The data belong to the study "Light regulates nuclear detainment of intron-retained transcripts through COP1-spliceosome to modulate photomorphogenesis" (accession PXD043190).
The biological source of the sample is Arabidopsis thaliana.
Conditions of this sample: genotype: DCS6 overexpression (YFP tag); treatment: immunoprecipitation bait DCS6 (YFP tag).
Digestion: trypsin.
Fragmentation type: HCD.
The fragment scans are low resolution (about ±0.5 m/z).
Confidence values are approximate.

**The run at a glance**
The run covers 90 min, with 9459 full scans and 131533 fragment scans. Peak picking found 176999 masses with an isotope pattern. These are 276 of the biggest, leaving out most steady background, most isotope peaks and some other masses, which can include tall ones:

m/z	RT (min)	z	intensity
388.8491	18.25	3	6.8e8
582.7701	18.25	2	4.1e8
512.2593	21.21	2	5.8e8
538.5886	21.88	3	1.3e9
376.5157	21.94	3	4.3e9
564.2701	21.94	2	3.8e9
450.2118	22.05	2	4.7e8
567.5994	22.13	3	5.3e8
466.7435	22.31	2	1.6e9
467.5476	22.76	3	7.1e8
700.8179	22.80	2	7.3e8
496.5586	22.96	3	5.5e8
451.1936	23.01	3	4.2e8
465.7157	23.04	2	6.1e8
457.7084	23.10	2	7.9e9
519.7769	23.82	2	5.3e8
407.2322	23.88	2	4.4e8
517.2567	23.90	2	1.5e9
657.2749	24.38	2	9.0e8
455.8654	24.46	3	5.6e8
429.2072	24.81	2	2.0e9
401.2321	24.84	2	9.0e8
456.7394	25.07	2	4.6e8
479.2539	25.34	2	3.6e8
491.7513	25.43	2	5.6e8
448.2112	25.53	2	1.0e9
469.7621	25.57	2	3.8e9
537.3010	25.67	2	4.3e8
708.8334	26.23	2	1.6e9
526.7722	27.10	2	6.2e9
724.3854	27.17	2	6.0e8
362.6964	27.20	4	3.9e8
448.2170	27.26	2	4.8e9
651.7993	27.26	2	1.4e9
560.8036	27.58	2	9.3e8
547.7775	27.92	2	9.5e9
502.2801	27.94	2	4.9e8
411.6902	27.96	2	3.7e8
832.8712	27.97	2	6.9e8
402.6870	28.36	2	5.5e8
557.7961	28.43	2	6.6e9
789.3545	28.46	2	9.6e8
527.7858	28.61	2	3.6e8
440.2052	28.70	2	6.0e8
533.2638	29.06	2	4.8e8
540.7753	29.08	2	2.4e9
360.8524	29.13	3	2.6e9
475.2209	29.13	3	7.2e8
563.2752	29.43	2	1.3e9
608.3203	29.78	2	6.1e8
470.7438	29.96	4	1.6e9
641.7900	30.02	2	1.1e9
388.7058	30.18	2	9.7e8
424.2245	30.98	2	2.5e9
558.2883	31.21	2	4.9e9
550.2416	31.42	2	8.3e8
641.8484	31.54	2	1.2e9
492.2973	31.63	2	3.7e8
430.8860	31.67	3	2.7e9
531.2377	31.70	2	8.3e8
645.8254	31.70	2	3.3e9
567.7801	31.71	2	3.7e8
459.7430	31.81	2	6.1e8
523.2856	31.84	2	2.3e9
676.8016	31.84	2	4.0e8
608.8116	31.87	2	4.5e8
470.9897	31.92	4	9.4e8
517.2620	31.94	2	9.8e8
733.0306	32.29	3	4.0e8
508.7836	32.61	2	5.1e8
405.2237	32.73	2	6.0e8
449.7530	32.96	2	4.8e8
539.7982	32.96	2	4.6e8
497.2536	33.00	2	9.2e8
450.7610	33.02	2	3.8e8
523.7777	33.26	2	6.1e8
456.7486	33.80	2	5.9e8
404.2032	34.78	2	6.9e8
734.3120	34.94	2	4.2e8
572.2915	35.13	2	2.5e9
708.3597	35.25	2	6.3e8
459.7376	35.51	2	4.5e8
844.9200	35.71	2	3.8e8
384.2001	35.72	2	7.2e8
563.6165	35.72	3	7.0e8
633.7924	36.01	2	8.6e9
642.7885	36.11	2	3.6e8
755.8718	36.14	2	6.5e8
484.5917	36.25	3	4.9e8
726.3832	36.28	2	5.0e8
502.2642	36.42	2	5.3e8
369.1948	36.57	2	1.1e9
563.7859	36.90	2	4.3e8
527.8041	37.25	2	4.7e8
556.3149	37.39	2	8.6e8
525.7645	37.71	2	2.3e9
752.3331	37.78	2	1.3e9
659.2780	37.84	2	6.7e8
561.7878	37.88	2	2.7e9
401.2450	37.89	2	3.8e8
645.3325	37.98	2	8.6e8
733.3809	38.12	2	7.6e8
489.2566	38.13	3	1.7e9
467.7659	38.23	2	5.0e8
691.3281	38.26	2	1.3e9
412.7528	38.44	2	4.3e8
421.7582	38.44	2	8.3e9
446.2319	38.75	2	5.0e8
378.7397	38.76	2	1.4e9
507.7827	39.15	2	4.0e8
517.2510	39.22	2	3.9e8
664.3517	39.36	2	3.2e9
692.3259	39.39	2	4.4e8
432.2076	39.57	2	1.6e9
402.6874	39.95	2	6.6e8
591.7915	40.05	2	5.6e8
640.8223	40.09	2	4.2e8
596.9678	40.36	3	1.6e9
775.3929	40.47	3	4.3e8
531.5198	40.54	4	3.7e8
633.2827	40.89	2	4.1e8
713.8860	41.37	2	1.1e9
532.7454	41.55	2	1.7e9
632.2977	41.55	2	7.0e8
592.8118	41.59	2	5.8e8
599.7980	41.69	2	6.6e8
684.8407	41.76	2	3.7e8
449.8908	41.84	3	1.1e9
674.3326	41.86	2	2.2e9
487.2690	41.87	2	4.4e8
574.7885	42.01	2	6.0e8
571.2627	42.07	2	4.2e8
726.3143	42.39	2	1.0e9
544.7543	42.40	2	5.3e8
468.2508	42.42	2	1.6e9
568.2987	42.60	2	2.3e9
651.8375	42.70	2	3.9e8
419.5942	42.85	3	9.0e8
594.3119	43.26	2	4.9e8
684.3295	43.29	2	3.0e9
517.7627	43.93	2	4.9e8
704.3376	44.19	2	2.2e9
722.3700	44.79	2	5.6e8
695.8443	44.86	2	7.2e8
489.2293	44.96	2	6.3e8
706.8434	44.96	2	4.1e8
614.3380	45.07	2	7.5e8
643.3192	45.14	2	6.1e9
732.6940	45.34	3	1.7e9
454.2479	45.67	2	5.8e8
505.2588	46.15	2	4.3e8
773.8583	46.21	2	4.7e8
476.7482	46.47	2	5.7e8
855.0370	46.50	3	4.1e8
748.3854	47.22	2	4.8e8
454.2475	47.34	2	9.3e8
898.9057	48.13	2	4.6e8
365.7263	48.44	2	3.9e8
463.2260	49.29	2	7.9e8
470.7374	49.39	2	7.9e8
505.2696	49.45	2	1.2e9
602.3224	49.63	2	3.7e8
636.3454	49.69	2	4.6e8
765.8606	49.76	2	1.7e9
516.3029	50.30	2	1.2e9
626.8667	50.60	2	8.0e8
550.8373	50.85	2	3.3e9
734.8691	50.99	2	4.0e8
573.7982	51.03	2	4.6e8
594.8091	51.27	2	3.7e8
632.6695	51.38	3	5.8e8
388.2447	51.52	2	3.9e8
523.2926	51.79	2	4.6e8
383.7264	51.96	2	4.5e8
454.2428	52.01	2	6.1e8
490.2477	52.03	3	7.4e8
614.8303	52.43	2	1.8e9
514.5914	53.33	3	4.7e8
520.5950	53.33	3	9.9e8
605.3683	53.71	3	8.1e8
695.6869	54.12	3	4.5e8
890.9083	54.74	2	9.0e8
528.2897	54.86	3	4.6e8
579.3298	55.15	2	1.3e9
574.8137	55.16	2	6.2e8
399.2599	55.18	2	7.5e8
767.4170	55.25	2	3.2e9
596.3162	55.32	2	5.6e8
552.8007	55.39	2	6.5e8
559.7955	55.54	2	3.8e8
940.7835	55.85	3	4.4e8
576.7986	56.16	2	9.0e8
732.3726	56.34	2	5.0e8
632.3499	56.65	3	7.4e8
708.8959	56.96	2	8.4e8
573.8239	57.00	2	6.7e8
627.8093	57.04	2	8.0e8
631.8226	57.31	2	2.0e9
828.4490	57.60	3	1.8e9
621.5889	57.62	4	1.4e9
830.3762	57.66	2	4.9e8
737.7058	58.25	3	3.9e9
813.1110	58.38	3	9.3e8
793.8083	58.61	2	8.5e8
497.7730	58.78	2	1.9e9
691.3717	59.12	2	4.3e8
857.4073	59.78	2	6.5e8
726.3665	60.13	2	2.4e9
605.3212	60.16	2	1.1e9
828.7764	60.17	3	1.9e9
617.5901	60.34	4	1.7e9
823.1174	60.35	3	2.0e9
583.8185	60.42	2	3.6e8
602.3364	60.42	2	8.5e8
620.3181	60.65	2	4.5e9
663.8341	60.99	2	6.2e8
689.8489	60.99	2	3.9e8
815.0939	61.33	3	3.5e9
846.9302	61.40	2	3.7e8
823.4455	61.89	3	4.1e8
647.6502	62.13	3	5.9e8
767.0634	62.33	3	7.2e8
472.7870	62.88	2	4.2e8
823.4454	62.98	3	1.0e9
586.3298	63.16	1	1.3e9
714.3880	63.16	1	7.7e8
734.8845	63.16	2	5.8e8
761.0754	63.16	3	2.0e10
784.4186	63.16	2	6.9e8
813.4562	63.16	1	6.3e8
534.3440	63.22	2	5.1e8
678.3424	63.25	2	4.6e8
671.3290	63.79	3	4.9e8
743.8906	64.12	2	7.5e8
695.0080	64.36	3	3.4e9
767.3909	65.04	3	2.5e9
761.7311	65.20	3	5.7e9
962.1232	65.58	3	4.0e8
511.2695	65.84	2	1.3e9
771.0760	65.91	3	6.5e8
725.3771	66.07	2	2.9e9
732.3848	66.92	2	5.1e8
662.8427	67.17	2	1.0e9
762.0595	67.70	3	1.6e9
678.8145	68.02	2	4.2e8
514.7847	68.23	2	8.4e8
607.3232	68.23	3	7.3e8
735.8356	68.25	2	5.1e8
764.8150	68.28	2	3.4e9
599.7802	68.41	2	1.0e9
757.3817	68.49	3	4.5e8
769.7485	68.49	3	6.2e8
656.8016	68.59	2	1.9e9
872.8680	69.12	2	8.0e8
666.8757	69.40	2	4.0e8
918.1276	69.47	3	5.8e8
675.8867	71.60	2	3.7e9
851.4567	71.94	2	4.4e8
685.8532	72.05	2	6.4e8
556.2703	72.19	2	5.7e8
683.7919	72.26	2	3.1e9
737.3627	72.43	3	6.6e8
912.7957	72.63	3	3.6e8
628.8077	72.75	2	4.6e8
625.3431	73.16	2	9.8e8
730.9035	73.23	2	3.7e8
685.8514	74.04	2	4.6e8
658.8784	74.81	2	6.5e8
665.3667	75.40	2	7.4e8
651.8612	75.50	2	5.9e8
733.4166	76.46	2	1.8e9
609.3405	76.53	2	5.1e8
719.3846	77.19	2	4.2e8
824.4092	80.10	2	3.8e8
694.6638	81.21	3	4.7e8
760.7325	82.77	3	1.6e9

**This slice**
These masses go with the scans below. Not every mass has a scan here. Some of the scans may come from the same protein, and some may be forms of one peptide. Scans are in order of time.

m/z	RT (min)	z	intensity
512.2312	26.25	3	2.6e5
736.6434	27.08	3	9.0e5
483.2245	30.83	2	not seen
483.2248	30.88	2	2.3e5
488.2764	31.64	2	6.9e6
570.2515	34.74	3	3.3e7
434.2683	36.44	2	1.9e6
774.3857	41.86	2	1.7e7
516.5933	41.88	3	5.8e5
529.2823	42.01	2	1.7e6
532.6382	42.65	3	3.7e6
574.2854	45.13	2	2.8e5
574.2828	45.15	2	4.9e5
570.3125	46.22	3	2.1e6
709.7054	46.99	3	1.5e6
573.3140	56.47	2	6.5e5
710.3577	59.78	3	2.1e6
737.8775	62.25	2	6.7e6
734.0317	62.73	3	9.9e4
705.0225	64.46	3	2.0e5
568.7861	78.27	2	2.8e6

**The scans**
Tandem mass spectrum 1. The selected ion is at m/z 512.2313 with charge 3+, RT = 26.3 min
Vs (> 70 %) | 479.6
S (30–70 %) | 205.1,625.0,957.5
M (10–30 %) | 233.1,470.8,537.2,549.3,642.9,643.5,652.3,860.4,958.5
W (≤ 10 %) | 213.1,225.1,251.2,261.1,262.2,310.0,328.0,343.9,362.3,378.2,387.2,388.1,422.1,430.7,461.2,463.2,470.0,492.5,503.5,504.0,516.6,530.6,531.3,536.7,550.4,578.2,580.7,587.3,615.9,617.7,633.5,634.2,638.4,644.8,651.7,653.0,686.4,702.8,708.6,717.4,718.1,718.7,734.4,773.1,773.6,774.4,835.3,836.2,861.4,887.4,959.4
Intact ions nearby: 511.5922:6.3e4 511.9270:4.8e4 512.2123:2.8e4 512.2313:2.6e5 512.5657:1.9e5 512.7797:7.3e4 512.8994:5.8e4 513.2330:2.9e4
Top hit: TMETDPSSHSSLSR (99%)
From: hypothetical protein (AT9943_LOCUS18968, A0A7G2F6Y8)
Ions assigned: 549.3 [y5], 686.4 [y6], 387.2 [y7++], 860.4 [y8], 430.7 [y8++], 957.5 [y9], 479.6 [y9++], 536.7 [y10++], 587.3 [y11++], 717.4 [y13++], 233.1 [b2], 362.3 [b3], 463.2 [b4], 578.2 [b5], 531.3 [y5-H2O], 642.9 [y12-H2O++], 205.1 [a2], 861.4 [y8 iso1], 958.5 [y9 iso1]

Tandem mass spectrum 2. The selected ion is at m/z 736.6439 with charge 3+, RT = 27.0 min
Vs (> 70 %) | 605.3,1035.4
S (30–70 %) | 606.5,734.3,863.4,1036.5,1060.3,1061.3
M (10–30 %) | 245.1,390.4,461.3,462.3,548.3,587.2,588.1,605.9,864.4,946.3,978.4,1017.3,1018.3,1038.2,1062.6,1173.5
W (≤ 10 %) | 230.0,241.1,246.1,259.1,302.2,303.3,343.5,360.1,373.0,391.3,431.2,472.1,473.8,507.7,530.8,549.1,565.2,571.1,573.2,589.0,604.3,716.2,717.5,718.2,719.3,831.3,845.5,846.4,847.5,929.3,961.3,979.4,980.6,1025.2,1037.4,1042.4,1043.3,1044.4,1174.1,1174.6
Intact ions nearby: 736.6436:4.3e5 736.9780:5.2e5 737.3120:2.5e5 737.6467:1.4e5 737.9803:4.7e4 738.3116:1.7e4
Top hit: VKDEDEDDNIGDEEGSASQR (99%)
From: Cell division control protein 48 homolog C (CDC48C, Q9SS94)
Ions assigned: 390.4 [y3], 461.3 [y4], 548.3 [y5], 605.3 [y6], 734.3 [y7], 863.4 [y8], 978.4 [y9], 1035.4 [y10], 472.1 [b4], 716.2 [b6], 831.3 [b7], 946.3 [b8], 473.8 [b8++], 1060.3 [b9], 530.8 [b9++], 1173.5 [b10], 1017.3 [b19++], 929.3 [b8-NH3], 1042.4 [b9-H2O], 303.3 [y2 or y6++], 587.2 [b5 or b10++], 391.3 [y3 iso1], 549.1 [y5 iso1], 864.4 [y8 iso1], 979.4 [y9 iso1], 1036.5 [y10 iso1], 1061.3 [b9 iso1]

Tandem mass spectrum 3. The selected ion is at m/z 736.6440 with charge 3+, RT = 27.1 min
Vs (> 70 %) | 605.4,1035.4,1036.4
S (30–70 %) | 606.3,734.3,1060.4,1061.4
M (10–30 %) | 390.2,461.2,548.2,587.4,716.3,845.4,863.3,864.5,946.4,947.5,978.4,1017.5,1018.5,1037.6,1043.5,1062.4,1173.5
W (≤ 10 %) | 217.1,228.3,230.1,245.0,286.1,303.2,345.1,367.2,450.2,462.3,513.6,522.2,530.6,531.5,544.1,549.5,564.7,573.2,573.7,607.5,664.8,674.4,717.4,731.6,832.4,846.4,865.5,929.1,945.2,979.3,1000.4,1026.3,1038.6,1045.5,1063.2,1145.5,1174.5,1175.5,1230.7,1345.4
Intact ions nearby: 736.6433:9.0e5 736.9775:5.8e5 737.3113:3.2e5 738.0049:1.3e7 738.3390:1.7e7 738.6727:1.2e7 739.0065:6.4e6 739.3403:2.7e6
The same precursor as scan 2 and at about the same time. Shared peaks include that scan's y3, y4, y5, y6, y7, y8, y9 and y10.
Top hit: VKDEDEDDNIGDEEGSASQR (99%)
From: Cell division control protein 48 homolog C (CDC48C, Q9SS94)
Ions assigned: 303.2 [y2], 390.2 [y3], 461.2 [y4], 548.2 [y5], 605.4 [y6], 734.3 [y7], 863.3 [y8], 978.4 [y9], 1035.4 [y10], 716.3 [b6], 946.4 [b8], 1060.4 [b9], 530.6 [b9++], 1173.5 [b10], 587.4 [b10++], 1345.4 [b12], 1017.5 [b19++], 845.4 [y8-H2O], 1043.5 [b9-NH3], 462.3 [y4 iso1], 606.3 [y6 iso1], 864.5 [y8 iso1], 947.5 [b8 iso1], 979.3 [y9 iso1], 1036.4 [y10 iso1], 1061.4 [b9 iso1], 1174.5 [b10 iso1]

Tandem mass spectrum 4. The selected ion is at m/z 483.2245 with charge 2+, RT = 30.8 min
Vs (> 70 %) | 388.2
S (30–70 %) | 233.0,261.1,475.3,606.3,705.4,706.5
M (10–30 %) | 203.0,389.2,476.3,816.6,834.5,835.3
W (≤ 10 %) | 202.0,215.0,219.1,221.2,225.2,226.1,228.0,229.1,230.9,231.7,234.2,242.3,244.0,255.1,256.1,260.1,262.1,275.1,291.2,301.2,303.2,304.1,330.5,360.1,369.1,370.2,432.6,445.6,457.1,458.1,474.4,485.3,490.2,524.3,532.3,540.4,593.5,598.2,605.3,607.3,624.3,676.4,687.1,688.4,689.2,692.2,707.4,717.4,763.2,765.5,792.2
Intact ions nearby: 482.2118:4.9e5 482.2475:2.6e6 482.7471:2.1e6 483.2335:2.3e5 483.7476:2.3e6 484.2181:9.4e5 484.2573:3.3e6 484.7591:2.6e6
Top hit: MEVMSPGSK (99%)
From: Transcription initiation factor TFIID subunit 1 (TAF1, Q8LRK9)
Ions assigned: 234.2 [y2], 291.2 [y3], 388.2 [y4], 475.3 [y5], 606.3 [y6], 705.4 [y7], 834.5 [y8], 261.1 [b2], 360.1 [b3], 370.2 [y4-H2O], 688.4 [y7-NH3], 233.0 [a2], 389.2 [y4 iso1], 476.3 [y5 iso1], 607.3 [y6 iso1], 706.5 [y7 iso1]

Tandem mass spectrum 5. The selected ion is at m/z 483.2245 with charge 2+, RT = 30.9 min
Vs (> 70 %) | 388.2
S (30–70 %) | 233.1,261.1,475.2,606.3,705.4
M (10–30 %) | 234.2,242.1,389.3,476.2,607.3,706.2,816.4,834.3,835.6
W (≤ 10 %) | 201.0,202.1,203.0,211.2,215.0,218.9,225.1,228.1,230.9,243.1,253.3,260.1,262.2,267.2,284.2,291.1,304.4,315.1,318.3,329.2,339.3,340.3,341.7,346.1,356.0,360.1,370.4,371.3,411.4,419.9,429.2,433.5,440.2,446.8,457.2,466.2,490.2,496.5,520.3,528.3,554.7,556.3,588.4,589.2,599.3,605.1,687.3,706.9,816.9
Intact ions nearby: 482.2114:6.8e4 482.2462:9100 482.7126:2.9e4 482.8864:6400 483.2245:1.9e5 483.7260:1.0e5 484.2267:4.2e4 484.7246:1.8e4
The same precursor as scan 4 and at about the same time. Shared peaks include scan 4's b2, b3, y3, y4, y5, y6, y7 and y8.
Top hit: MEVMSPGSK (99%)
From: Transcription initiation factor TFIID subunit 1 (TAF1, Q8LRK9)
Ions assigned: 291.1 [y3], 388.2 [y4], 475.2 [y5], 606.3 [y6], 705.4 [y7], 834.3 [y8], 261.1 [b2], 360.1 [b3], 457.2 [y5-H2O], 589.2 [y6-NH3], 687.3 [y7-H2O], 816.4 [y8-H2O], 233.1 [a2], 389.3 [y4 iso1], 476.2 [y5 iso1], 607.3 [y6 iso1], 706.2 [y7 iso1]

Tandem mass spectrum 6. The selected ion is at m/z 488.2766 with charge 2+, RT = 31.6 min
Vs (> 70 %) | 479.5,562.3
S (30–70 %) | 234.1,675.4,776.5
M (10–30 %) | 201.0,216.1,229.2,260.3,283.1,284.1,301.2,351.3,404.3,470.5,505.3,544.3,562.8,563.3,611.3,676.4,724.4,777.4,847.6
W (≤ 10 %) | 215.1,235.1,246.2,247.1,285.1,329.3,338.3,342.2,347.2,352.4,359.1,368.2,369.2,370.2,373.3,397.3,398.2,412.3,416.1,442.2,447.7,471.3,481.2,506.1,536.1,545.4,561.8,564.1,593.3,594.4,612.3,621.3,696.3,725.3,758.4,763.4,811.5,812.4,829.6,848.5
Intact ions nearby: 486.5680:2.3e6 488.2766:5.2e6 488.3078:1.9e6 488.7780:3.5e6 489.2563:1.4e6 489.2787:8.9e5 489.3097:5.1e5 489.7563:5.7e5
Top hit: QATLGTGLSK (99%)
From: Peptidyl-prolyl cis-trans isomerase FKBP53 (FKBP53, Q93ZG9)
Ions assigned: 234.1 [y2], 347.2 [y3], 404.3 [y4], 505.3 [y5], 562.3 [y6], 675.4 [y7], 338.3 [y7++], 776.5 [y8], 847.6 [y9], 301.2 [b3], 471.3 [b5], 216.1 [y2-H2O], 758.4 [y8-H2O], 283.1 [b3-H2O], 284.1 [b3-NH3], 397.3 [b4-NH3], 611.3 [b7-H2O], 724.4 [b8-H2O], 811.5 [b9-H2O], 329.3 [y3-H2O or y7-H2O++], 544.3 [y6-H2O or a6], 479.5 [prec-H2O++], 676.4 [y7 iso1], 777.4 [y8 iso1], 848.5 [y9 iso1]

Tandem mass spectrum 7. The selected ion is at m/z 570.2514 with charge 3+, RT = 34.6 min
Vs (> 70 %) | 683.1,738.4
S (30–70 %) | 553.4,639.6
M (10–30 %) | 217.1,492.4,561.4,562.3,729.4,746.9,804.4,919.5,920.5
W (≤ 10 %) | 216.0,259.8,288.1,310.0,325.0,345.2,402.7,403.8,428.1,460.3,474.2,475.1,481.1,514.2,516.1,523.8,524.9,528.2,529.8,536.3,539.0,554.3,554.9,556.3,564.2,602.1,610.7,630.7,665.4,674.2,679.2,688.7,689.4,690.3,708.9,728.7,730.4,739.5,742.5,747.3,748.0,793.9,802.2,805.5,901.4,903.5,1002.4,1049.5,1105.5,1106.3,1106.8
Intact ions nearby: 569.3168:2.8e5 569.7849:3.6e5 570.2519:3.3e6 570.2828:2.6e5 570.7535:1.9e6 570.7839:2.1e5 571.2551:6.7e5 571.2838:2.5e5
Top hit: SEQSGDGEDDKSWLR (99%)
From: Cell division control protein 48 homolog C (CDC48C, Q9SS94)
Ions assigned: 474.2 [y3], 561.4 [y4], 689.4 [y5], 804.4 [y6], 402.7 [y6++], 919.5 [y7], 460.3 [y7++], 1105.5 [y9], 553.4 [y9++], 610.7 [y10++], 639.6 [y11++], 683.1 [y12++], 746.9 [y13++], 217.1 [b2], 345.2 [b3], 1002.4 [b10-H2O]

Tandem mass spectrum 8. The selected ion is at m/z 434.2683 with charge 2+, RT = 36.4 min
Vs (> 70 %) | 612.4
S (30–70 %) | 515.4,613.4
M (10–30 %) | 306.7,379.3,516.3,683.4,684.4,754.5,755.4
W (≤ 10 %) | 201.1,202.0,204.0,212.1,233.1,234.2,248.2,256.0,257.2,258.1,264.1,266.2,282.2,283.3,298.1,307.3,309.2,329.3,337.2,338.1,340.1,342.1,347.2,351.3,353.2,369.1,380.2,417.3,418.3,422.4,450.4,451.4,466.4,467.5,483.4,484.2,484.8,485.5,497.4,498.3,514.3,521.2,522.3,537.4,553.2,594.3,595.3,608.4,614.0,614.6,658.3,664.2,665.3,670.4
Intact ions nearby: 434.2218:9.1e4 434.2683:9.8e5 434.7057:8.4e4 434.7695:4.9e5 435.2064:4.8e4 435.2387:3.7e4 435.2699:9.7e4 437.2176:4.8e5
Top hit: IAAPPALSK (99%)
From: Uracil phosphoribosyltransferase, chloroplastic (UPP, Q9M336)
Ions assigned: 234.2 [y2], 347.2 [y3], 418.3 [y4], 515.4 [y5], 612.4 [y6], 306.7 [y6++], 683.4 [y7], 754.5 [y8], 256.0 [b3], 353.2 [b4], 450.4 [b5], 521.2 [b6], 497.4 [y5-H2O], 594.3 [y6-H2O], 451.4 [b5 iso1], 516.3 [y5 iso1], 613.4 [y6 iso1], 684.4 [y7 iso1], 755.4 [y8 iso1]

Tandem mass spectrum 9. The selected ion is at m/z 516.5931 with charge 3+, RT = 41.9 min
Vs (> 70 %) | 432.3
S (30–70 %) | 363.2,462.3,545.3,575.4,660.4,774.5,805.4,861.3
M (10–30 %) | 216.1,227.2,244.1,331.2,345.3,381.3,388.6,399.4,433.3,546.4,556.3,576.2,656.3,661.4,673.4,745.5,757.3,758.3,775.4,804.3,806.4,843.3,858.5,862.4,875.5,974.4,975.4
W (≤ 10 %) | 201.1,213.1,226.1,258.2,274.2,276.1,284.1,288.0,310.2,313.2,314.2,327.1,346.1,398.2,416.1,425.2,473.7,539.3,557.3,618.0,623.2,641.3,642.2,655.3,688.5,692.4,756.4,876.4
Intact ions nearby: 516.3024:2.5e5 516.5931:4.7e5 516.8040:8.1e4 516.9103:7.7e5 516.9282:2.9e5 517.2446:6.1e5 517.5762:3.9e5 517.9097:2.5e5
Top hit: NETATGVTNDISAVR (99%)
From: Serine--glyoxylate aminotransferase (AGT1, Q56YA5)
Ions assigned: 274.2 [y2], 345.3 [y3], 432.3 [y4], 545.3 [y5], 660.4 [y6], 774.5 [y7], 875.5 [y8], 244.1 [b2], 416.1 [b4], 673.4 [b7], 858.5 [y8-NH3], 398.2 [b4-H2O], 556.3 [b6-H2O], 216.1 [a2], 433.3 [y4 iso1], 546.4 [y5 iso1], 661.4 [y6 iso1], 775.4 [y7 iso1], 876.4 [y8 iso1]

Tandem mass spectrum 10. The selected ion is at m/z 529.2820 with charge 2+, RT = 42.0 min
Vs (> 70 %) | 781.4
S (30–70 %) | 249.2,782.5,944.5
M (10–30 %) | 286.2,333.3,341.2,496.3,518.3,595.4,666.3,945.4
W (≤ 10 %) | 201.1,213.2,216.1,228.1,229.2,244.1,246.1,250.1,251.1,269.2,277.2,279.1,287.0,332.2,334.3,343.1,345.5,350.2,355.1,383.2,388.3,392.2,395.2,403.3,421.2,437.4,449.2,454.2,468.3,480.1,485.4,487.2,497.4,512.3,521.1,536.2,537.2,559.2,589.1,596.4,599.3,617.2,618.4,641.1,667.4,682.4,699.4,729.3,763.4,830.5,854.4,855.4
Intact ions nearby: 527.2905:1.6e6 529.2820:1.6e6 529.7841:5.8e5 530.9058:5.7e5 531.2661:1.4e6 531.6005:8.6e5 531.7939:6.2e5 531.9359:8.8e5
Top hit: IYDAVYSVK (99%)
From: 2-methoxy-6-polyprenyl-1,4-benzoquinol methylase, mitochondrial (COQ5, Q9LVC8)
Ions assigned: 246.1 [y2], 333.3 [y3], 496.3 [y4], 595.4 [y5], 666.3 [y6], 781.4 [y7], 944.5 [y8], 277.2 [b2], 392.2 [b3], 229.2 [y2-NH3], 763.4 [y7-H2O], 249.2 [a2], 497.4 [y4 iso1], 596.4 [y5 iso1], 667.4 [y6 iso1], 782.5 [y7 iso1], 945.4 [y8 iso1]

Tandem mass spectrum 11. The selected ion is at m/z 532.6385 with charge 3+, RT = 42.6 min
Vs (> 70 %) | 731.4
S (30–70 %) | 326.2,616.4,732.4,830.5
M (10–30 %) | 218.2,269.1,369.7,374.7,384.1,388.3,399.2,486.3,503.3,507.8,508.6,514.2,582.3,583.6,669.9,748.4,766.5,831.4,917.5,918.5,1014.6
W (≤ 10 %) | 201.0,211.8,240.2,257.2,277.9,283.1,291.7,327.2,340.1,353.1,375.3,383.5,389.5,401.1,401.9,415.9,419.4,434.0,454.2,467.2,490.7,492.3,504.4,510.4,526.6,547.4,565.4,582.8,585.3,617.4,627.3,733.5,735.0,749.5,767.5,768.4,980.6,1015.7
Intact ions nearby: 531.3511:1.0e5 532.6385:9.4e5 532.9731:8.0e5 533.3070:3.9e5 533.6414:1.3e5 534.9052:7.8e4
Top hit: KKPIDPSVDLDGIAK (99%)
From: Cell division control protein 48 homolog C (CDC48C, Q9SS94)
Ions assigned: 218.2 [y2], 388.3 [y4], 503.3 [y5], 616.4 [y6], 731.4 [y7], 830.5 [y8], 415.9 [y8++], 917.5 [y9], 1014.6 [y10], 507.8 [y10++], 257.2 [b2], 467.2 [b4], 582.3 [b5], 291.7 [b5++], 766.5 [b7], 980.6 [b9], 490.7 [b9++], 547.4 [b10++], 486.3 [y5-NH3], 240.2 [b2-NH3], 374.7 [b7-H2O++], 326.2 [a3], 526.6 [prec-H2O+++], 389.5 [y4 iso1], 617.4 [y6 iso1], 732.4 [y7 iso1], 767.5 [b7 iso1], 831.4 [y8 iso1], 918.5 [y9 iso1], 1015.7 [y10 iso1]

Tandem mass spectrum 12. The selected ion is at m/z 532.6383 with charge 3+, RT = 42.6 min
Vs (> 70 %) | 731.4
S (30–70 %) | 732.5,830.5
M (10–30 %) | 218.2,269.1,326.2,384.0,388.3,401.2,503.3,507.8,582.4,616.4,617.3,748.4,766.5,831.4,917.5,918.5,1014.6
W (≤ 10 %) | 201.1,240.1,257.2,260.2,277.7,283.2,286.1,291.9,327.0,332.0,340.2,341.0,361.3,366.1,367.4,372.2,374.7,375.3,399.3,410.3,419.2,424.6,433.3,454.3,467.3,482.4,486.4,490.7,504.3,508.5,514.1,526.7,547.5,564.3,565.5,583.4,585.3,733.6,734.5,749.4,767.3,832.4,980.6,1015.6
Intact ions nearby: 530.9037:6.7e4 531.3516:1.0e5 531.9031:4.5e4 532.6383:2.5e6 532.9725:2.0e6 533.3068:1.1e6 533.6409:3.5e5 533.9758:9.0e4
The same precursor as scan 11 and at about the same time. Shared peaks include scan 11's y4, y5, y6, y7, y8, y9, y10 and y10++.
Top hit: KKPIDPSVDLDGIAK (99%)
From: Cell division control protein 48 homolog C (CDC48C, Q9SS94)
Ions assigned: 218.2 [y2], 388.3 [y4], 503.3 [y5], 616.4 [y6], 731.4 [y7], 366.1 [y7++], 830.5 [y8], 917.5 [y9], 1014.6 [y10], 507.8 [y10++], 257.2 [b2], 467.3 [b4], 582.4 [b5], 291.9 [b5++], 340.2 [b6++], 766.5 [b7], 384.0 [b7++], 433.3 [b8++], 980.6 [b9], 490.7 [b9++], 547.5 [b10++], 201.1 [y2-NH3], 240.1 [b2-NH3], 564.3 [b5-H2O], 748.4 [b7-H2O], 374.7 [b7-H2O++], 504.3 [y5 iso1], 583.4 [b5 iso1], 617.3 [y6 iso1], 732.5 [y7 iso1], 767.3 [b7 iso1], 831.4 [y8 iso1], 918.5 [y9 iso1], 1015.6 [y10 iso1]

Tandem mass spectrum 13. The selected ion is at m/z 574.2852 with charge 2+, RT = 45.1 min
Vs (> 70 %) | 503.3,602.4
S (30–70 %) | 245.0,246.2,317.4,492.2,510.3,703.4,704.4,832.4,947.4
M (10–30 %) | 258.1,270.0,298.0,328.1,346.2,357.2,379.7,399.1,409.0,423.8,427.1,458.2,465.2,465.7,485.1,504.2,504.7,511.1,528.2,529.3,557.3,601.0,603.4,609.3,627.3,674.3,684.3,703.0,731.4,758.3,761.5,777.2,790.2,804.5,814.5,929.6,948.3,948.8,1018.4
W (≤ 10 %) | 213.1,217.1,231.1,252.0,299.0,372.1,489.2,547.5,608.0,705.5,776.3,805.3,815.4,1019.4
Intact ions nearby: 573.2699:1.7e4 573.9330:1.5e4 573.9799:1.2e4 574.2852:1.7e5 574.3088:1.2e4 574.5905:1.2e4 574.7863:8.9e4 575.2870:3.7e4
Top hit: EADETVWAVK (99%)
From: Uncharacterized protein (C24_LOCUS7997, A0A5S9WZ03)
Ions assigned: 317.4 [y3], 503.3 [y4], 602.4 [y5], 703.4 [y6], 832.4 [y7], 947.4 [y8], 814.5 [y7-H2O], 427.1 [b4-H2O], 528.2 [b5-H2O], 627.3 [b6-H2O], 504.2 [y4 iso1], 603.4 [y5 iso1], 815.4 [y7-H2O iso1], 948.3 [y8 iso1]

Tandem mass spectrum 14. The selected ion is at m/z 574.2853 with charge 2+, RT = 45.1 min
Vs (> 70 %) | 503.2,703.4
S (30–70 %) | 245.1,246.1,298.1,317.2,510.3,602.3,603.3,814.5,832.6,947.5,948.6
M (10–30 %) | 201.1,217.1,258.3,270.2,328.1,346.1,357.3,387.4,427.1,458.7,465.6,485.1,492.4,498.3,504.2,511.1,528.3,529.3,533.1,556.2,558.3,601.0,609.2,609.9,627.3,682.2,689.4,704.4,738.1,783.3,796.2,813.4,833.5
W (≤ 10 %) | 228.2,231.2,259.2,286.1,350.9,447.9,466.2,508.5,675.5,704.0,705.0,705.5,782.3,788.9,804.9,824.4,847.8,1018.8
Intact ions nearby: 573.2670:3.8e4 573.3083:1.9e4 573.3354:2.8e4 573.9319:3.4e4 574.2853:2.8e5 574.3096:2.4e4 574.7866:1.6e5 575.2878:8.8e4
The same precursor as scan 13 and at about the same time. The peaks in common include that scan's y3, y4, y5, y6, y7 and y8.
Top hit: EADETVWAVK (99%)
From: Uncharacterized protein (C24_LOCUS7997, A0A5S9WZ03)
Ions assigned: 246.1 [y2], 317.2 [y3], 503.2 [y4], 602.3 [y5], 703.4 [y6], 832.6 [y7], 947.5 [y8], 201.1 [b2], 228.2 [y2-H2O], 298.1 [b3-H2O], 427.1 [b4-H2O], 813.4 [b7-H2O], 504.2 [y4 iso1], 833.5 [y7 iso1]

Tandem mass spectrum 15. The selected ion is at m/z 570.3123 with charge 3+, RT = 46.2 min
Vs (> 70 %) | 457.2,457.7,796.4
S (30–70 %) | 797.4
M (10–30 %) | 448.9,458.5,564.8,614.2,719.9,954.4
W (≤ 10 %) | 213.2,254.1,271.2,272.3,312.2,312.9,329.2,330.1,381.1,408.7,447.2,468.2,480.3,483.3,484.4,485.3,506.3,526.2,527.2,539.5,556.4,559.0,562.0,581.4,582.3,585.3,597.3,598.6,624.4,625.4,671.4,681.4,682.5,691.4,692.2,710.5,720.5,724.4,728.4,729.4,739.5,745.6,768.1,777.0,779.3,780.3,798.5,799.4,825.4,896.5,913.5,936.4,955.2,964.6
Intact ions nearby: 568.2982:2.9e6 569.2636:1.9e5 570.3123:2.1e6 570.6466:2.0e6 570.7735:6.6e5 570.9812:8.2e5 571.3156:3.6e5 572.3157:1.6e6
Top hit: NRPDVVDPAFLRPGR (99%)
From: Cell division control protein 48 homolog C (CDC48C, Q9SS94)
Ions assigned: 329.2 [y3], 485.3 [y4], 745.6 [y6], 913.5 [y8], 457.7 [y8++], 614.2 [y11++], 719.9 [y13++], 271.2 [b2], 582.3 [b5], 681.4 [b6], 796.4 [b7], 964.6 [b9], 312.2 [y3-NH3], 581.4 [y5-NH3], 896.5 [y8-NH3], 448.9 [y8-NH3++], 254.1 [b2-NH3], 797.4 [b7 iso1]

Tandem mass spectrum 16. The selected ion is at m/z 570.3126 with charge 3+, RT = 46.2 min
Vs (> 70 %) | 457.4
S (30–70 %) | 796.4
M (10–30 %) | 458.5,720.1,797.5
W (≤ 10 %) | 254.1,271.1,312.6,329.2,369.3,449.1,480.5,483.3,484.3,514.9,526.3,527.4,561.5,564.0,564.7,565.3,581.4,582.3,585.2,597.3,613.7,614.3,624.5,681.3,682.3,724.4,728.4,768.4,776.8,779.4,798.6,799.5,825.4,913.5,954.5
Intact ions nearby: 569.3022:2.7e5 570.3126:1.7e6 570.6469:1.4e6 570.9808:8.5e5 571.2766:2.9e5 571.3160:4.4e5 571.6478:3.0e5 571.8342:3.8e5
The same precursor as scan 15 and at about the same time. Shared peaks include scan 15's b2, b5, b7, y3, y8++, y11++ and y13++.
Top hit: NRPDVVDPAFLRPGR (99%)
From: Cell division control protein 48 homolog C (CDC48C, Q9SS94)
Ions assigned: 329.2 [y3], 457.4 [y8++], 613.7 [y11++], 720.1 [y13++], 271.1 [b2], 483.3 [b4], 582.3 [b5], 796.4 [b7], 728.4 [y6-NH3], 799.5 [y7-NH3], 254.1 [b2-NH3], 779.4 [b7-NH3], 484.3 [b4 iso1], 797.5 [b7 iso1]

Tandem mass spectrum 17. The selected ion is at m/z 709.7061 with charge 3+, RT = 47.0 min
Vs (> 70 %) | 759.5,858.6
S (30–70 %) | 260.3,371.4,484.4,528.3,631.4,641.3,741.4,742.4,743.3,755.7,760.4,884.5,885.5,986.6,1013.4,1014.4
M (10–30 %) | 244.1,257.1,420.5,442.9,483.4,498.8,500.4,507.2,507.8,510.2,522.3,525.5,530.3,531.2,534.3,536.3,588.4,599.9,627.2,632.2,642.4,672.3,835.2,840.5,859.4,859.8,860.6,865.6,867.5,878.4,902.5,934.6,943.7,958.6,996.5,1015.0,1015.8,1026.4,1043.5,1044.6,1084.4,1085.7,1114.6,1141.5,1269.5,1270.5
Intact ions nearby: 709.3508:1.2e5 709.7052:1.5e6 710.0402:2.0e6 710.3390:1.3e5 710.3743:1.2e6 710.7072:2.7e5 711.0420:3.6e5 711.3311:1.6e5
Top hit: KGENVLNEEAGQVQTGNVLK (99%)
From: Peptidyl-prolyl cis-trans isomerase FKBP53 (FKBP53, Q93ZG9)
Ions assigned: 260.3 [y2], 530.3 [y5], 631.4 [y6], 759.5 [y7], 858.6 [y8], 986.6 [y9], 1043.5 [y10], 522.3 [y10++], 1114.6 [y11], 528.3 [b5], 641.3 [b6], 884.5 [b8], 442.9 [b8++], 1141.5 [b11], 1269.5 [b12], 934.6 [b18++], 840.5 [y8-H2O], 867.5 [b8-NH3], 996.5 [b9-NH3], 500.4 [a5], 642.4 [b6 iso1], 760.4 [y7 iso1], 1270.5 [b12 iso1]

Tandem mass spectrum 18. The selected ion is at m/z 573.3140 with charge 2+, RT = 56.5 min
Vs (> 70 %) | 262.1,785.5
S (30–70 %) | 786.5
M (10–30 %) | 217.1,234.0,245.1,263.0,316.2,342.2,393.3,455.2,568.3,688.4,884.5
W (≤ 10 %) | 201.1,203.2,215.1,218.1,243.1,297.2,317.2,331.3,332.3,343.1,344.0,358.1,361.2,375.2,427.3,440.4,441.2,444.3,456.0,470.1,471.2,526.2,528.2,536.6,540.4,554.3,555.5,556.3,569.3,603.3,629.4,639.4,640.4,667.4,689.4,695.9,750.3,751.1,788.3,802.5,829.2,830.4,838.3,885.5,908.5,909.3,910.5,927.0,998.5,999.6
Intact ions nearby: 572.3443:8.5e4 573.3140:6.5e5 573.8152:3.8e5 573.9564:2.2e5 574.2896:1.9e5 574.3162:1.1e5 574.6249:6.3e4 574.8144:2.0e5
Top hit: FNVPDEIIAK (99%)
From: Transcription initiation factor TFIID subunit 1 (TAF1, Q8LRK9) (or a close relative)
Ions assigned: 218.1 [y2], 331.3 [y3], 444.3 [y4], 688.4 [y6], 785.5 [y7], 393.3 [y7++], 884.5 [y8], 998.5 [y9], 262.1 [b2], 361.2 [b3], 427.3 [y4-NH3], 245.1 [b2-NH3], 234.0 [a2], 689.4 [y6 iso1], 786.5 [y7 iso1], 885.5 [y8 iso1]

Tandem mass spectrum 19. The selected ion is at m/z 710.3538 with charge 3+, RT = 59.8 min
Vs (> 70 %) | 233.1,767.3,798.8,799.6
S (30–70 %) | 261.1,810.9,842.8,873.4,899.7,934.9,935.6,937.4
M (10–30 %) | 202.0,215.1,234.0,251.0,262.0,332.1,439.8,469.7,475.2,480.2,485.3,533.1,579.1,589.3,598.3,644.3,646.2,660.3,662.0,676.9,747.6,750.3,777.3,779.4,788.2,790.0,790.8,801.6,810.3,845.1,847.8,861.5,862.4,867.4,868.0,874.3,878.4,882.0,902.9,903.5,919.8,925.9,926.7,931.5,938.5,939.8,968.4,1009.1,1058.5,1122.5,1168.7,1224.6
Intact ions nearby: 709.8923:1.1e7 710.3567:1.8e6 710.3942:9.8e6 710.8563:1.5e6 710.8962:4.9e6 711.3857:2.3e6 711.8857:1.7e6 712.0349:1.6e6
Top hit: LFANSPFTEGKPNGFLSM[+15.9949]R (98%)
From: Glutamate--cysteine ligase, chloroplastic (GSH1, P46309)
Ions assigned: 937.4 [y8], 1122.5 [y10], 676.9 [y12++], 750.3 [y13++], 798.8 [y14++], 842.8 [y15++], 899.7 [y16++], 934.9 [y17++], 261.1 [b2], 332.1 [b3], 777.3 [b7], 878.4 [b8], 233.1 [a2], 938.5 [y8 iso1]

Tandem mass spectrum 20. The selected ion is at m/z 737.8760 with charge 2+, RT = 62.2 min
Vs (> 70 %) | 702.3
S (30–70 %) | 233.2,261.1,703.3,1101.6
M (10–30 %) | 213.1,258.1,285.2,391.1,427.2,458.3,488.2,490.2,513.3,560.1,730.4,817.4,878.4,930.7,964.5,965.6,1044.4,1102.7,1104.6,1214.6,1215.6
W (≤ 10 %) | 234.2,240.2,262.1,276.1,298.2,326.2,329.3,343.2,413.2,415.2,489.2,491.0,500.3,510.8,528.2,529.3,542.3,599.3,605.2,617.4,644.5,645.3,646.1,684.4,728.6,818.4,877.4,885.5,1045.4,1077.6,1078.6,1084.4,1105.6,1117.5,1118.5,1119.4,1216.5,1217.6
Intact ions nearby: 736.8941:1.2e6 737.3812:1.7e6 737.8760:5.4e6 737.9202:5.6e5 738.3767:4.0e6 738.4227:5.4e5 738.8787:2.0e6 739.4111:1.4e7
Top hit: LFIGNLDPDVDEK (50%); else LFLGNLDPDVDEK (50%)
Leucine and isoleucine cannot be told apart here.
From: Splicing factor 3B subunit 4 (AT9943_LOCUS7050, A0A7G2E980)
Ions assigned for the first candidate: 276.1 [y2], 391.1 [y3], 490.2 [y4], 605.2 [y5], 702.3 [y6], 817.4 [y7], 1044.4 [y9], 1101.6 [y10], 1214.6 [y11], 261.1 [b2], 258.1 [y2-H2O], 684.4 [y6-H2O], 542.3 [y10-H2O++], 413.2 [b4-H2O], 528.2 [b5-NH3], 233.2 [a2], 703.3 [y6 iso1], 818.4 [y7 iso1], 1045.4 [y9 iso1], 1102.7 [y10 iso1], 1215.6 [y11 iso1]

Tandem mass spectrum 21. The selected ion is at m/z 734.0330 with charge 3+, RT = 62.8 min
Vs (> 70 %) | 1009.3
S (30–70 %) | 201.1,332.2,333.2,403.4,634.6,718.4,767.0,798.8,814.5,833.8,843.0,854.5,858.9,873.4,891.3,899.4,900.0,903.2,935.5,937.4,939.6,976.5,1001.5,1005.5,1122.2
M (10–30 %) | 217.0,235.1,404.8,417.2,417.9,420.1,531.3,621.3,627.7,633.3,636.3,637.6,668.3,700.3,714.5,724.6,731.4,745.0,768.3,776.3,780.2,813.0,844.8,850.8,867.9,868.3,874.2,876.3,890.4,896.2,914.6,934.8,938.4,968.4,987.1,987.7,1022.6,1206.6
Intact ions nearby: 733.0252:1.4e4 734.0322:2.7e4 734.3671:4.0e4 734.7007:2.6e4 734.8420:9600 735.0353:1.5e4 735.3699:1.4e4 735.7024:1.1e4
Top hit: ALFANSPFTEGKPNGFLSM[+15.9949]R (35%); else another sequence or form (65%)
From: Glutamate--cysteine ligase, chloroplastic (GSH1, P46309), if the peptide is right
Ions assigned: 937.4 [y8], 798.8 [y14++], 899.4 [y16++], 934.8 [y17++], 332.2 [b3], 403.4 [b4], 938.4 [y8 iso1]

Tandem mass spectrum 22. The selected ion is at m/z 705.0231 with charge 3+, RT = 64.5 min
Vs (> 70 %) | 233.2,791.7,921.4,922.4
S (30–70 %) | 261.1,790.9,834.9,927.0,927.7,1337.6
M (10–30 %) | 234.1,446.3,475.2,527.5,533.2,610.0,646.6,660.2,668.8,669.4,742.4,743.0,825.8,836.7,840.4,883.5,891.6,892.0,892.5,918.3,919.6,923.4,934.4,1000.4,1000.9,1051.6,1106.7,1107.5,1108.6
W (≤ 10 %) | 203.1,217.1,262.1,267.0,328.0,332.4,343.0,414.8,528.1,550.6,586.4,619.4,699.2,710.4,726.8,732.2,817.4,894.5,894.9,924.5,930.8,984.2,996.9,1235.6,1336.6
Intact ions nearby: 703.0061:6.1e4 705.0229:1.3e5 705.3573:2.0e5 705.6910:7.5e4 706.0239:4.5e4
Against scan 19, the neutral mass is about 15.99 Da lighter. Recurring here: scan 19's b2. Moved by the same mass, divided by the ion's charge: that scan's y8 to 921.4, y12++ to 668.8, y13++ to 742.4, y14++ to 790.9, y16++ to 891.6.
Top hit: LFANSPFTEGKPNGFLSMR (99%)
From: Glutamate--cysteine ligase, chloroplastic (GSH1, P46309)
Ions assigned: 710.4 [y6], 921.4 [y8], 1235.6 [y11], 1336.6 [y12], 668.8 [y12++], 742.4 [y13++], 790.9 [y14++], 891.6 [y16++], 927.0 [y17++], 1000.9 [y18++], 261.1 [b2], 533.2 [b5], 233.2 [a2], 446.3 [b4 or y12+++], 699.2 [prec-H2O+++]

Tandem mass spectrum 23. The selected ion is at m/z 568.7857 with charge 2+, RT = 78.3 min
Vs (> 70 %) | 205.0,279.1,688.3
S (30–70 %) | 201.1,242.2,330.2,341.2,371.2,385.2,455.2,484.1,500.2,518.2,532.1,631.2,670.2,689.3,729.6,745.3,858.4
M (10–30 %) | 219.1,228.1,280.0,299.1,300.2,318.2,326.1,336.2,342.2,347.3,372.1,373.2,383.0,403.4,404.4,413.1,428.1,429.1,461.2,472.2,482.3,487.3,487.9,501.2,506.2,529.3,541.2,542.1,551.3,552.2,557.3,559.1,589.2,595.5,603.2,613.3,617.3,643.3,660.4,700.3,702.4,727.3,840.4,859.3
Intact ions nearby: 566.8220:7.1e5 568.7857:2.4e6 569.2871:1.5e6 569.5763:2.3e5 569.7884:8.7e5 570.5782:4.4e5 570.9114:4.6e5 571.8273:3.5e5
Top hit: AVAEEMGIGFL (99%)
From: Glutamate--cysteine ligase, chloroplastic (GSH1, P46309)
Ions assigned: 279.1 [y2], 336.2 [y3], 506.2 [y5], 242.2 [b3], 371.2 [b4], 500.2 [b5], 631.2 [b6], 688.3 [b7], 858.4 [b9], 318.2 [y3-H2O], 613.3 [b6-H2O], 670.2 [b7-H2O], 840.4 [b9-H2O], 689.3 [b7 iso1], 859.3 [b9 iso1]

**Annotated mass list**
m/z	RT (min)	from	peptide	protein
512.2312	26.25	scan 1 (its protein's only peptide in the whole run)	TMETDPSSHSSLSR	hypothetical protein (A0A7G2F6Y8) (rests on one peptide)
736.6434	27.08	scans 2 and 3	VKDEDEDDNIGDEEGSASQR	CDC48C
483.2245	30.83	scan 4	MEVMSPGSK	TAF1
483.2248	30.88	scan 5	MEVMSPGSK	TAF1
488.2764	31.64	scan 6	QATLGTGLSK	FKBP53
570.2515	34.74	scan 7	SEQSGDGEDDKSWLR	CDC48C
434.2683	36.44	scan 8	IAAPPALSK	UPP
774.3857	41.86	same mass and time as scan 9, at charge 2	NETATGVTNDISAVR	AGT1
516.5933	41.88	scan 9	NETATGVTNDISAVR	AGT1
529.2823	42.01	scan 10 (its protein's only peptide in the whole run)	IYDAVYSVK	COQ5 (rests on one peptide)
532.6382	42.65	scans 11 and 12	KKPIDPSVDLDGIAK	CDC48C
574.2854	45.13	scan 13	EADETVWAVK	Uncharacterized protein (A0A5S9WZ03)
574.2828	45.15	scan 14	EADETVWAVK	Uncharacterized protein (A0A5S9WZ03)
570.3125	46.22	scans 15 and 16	NRPDVVDPAFLRPGR	CDC48C
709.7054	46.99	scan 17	KGENVLNEEAGQVQTGNVLK	FKBP53
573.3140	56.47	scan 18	FNVPDEIIAK	TAF1 (or a close relative)
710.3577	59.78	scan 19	LFANSPFTEGKPNGFLSM[+15.9949]R	GSH1
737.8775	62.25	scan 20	LFIGNLDPDVDEK (I or L uncertain)	Splicing factor 3B subunit 4 (A0A7G2E980)
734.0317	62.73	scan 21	ALFANSPFTEGKPNGFLSM[+15.9949]R (only a guess)	GSH1, if the peptide is right
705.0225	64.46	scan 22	LFANSPFTEGKPNGFLSMR	GSH1
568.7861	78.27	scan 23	AVAEEMGIGFL	GSH1

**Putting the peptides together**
- Scans 2, 3, 7, 11, 12, 15 and 16: 4 peptides of Cell division control protein 48 homolog C (CDC48C, Q9SS94). These scans cover residues 73-92, 471-485, 671-685 and 710-724 of its 820 residues.
- Scans 4, 5 and 18: 2 peptides of Transcription initiation factor TFIID subunit 1 (TAF1, Q8LRK9). These scans cover residues 890-898 and 1128-1137 of its 1919 residues. 1 of the peptides could also come from a close relative.
- Scans 6 and 17: 2 peptides of Peptidyl-prolyl cis-trans isomerase FKBP53 (FKBP53, Q93ZG9). These scans cover residues 29-38 and 276-295 of its 477 residues.
- Scans 19, 22 and 23: 2 peptides of Glutamate--cysteine ligase, chloroplastic (GSH1, P46309). These scans cover residues 198-208 and 282-300 of its 522 residues. Scan 21 may belong here too.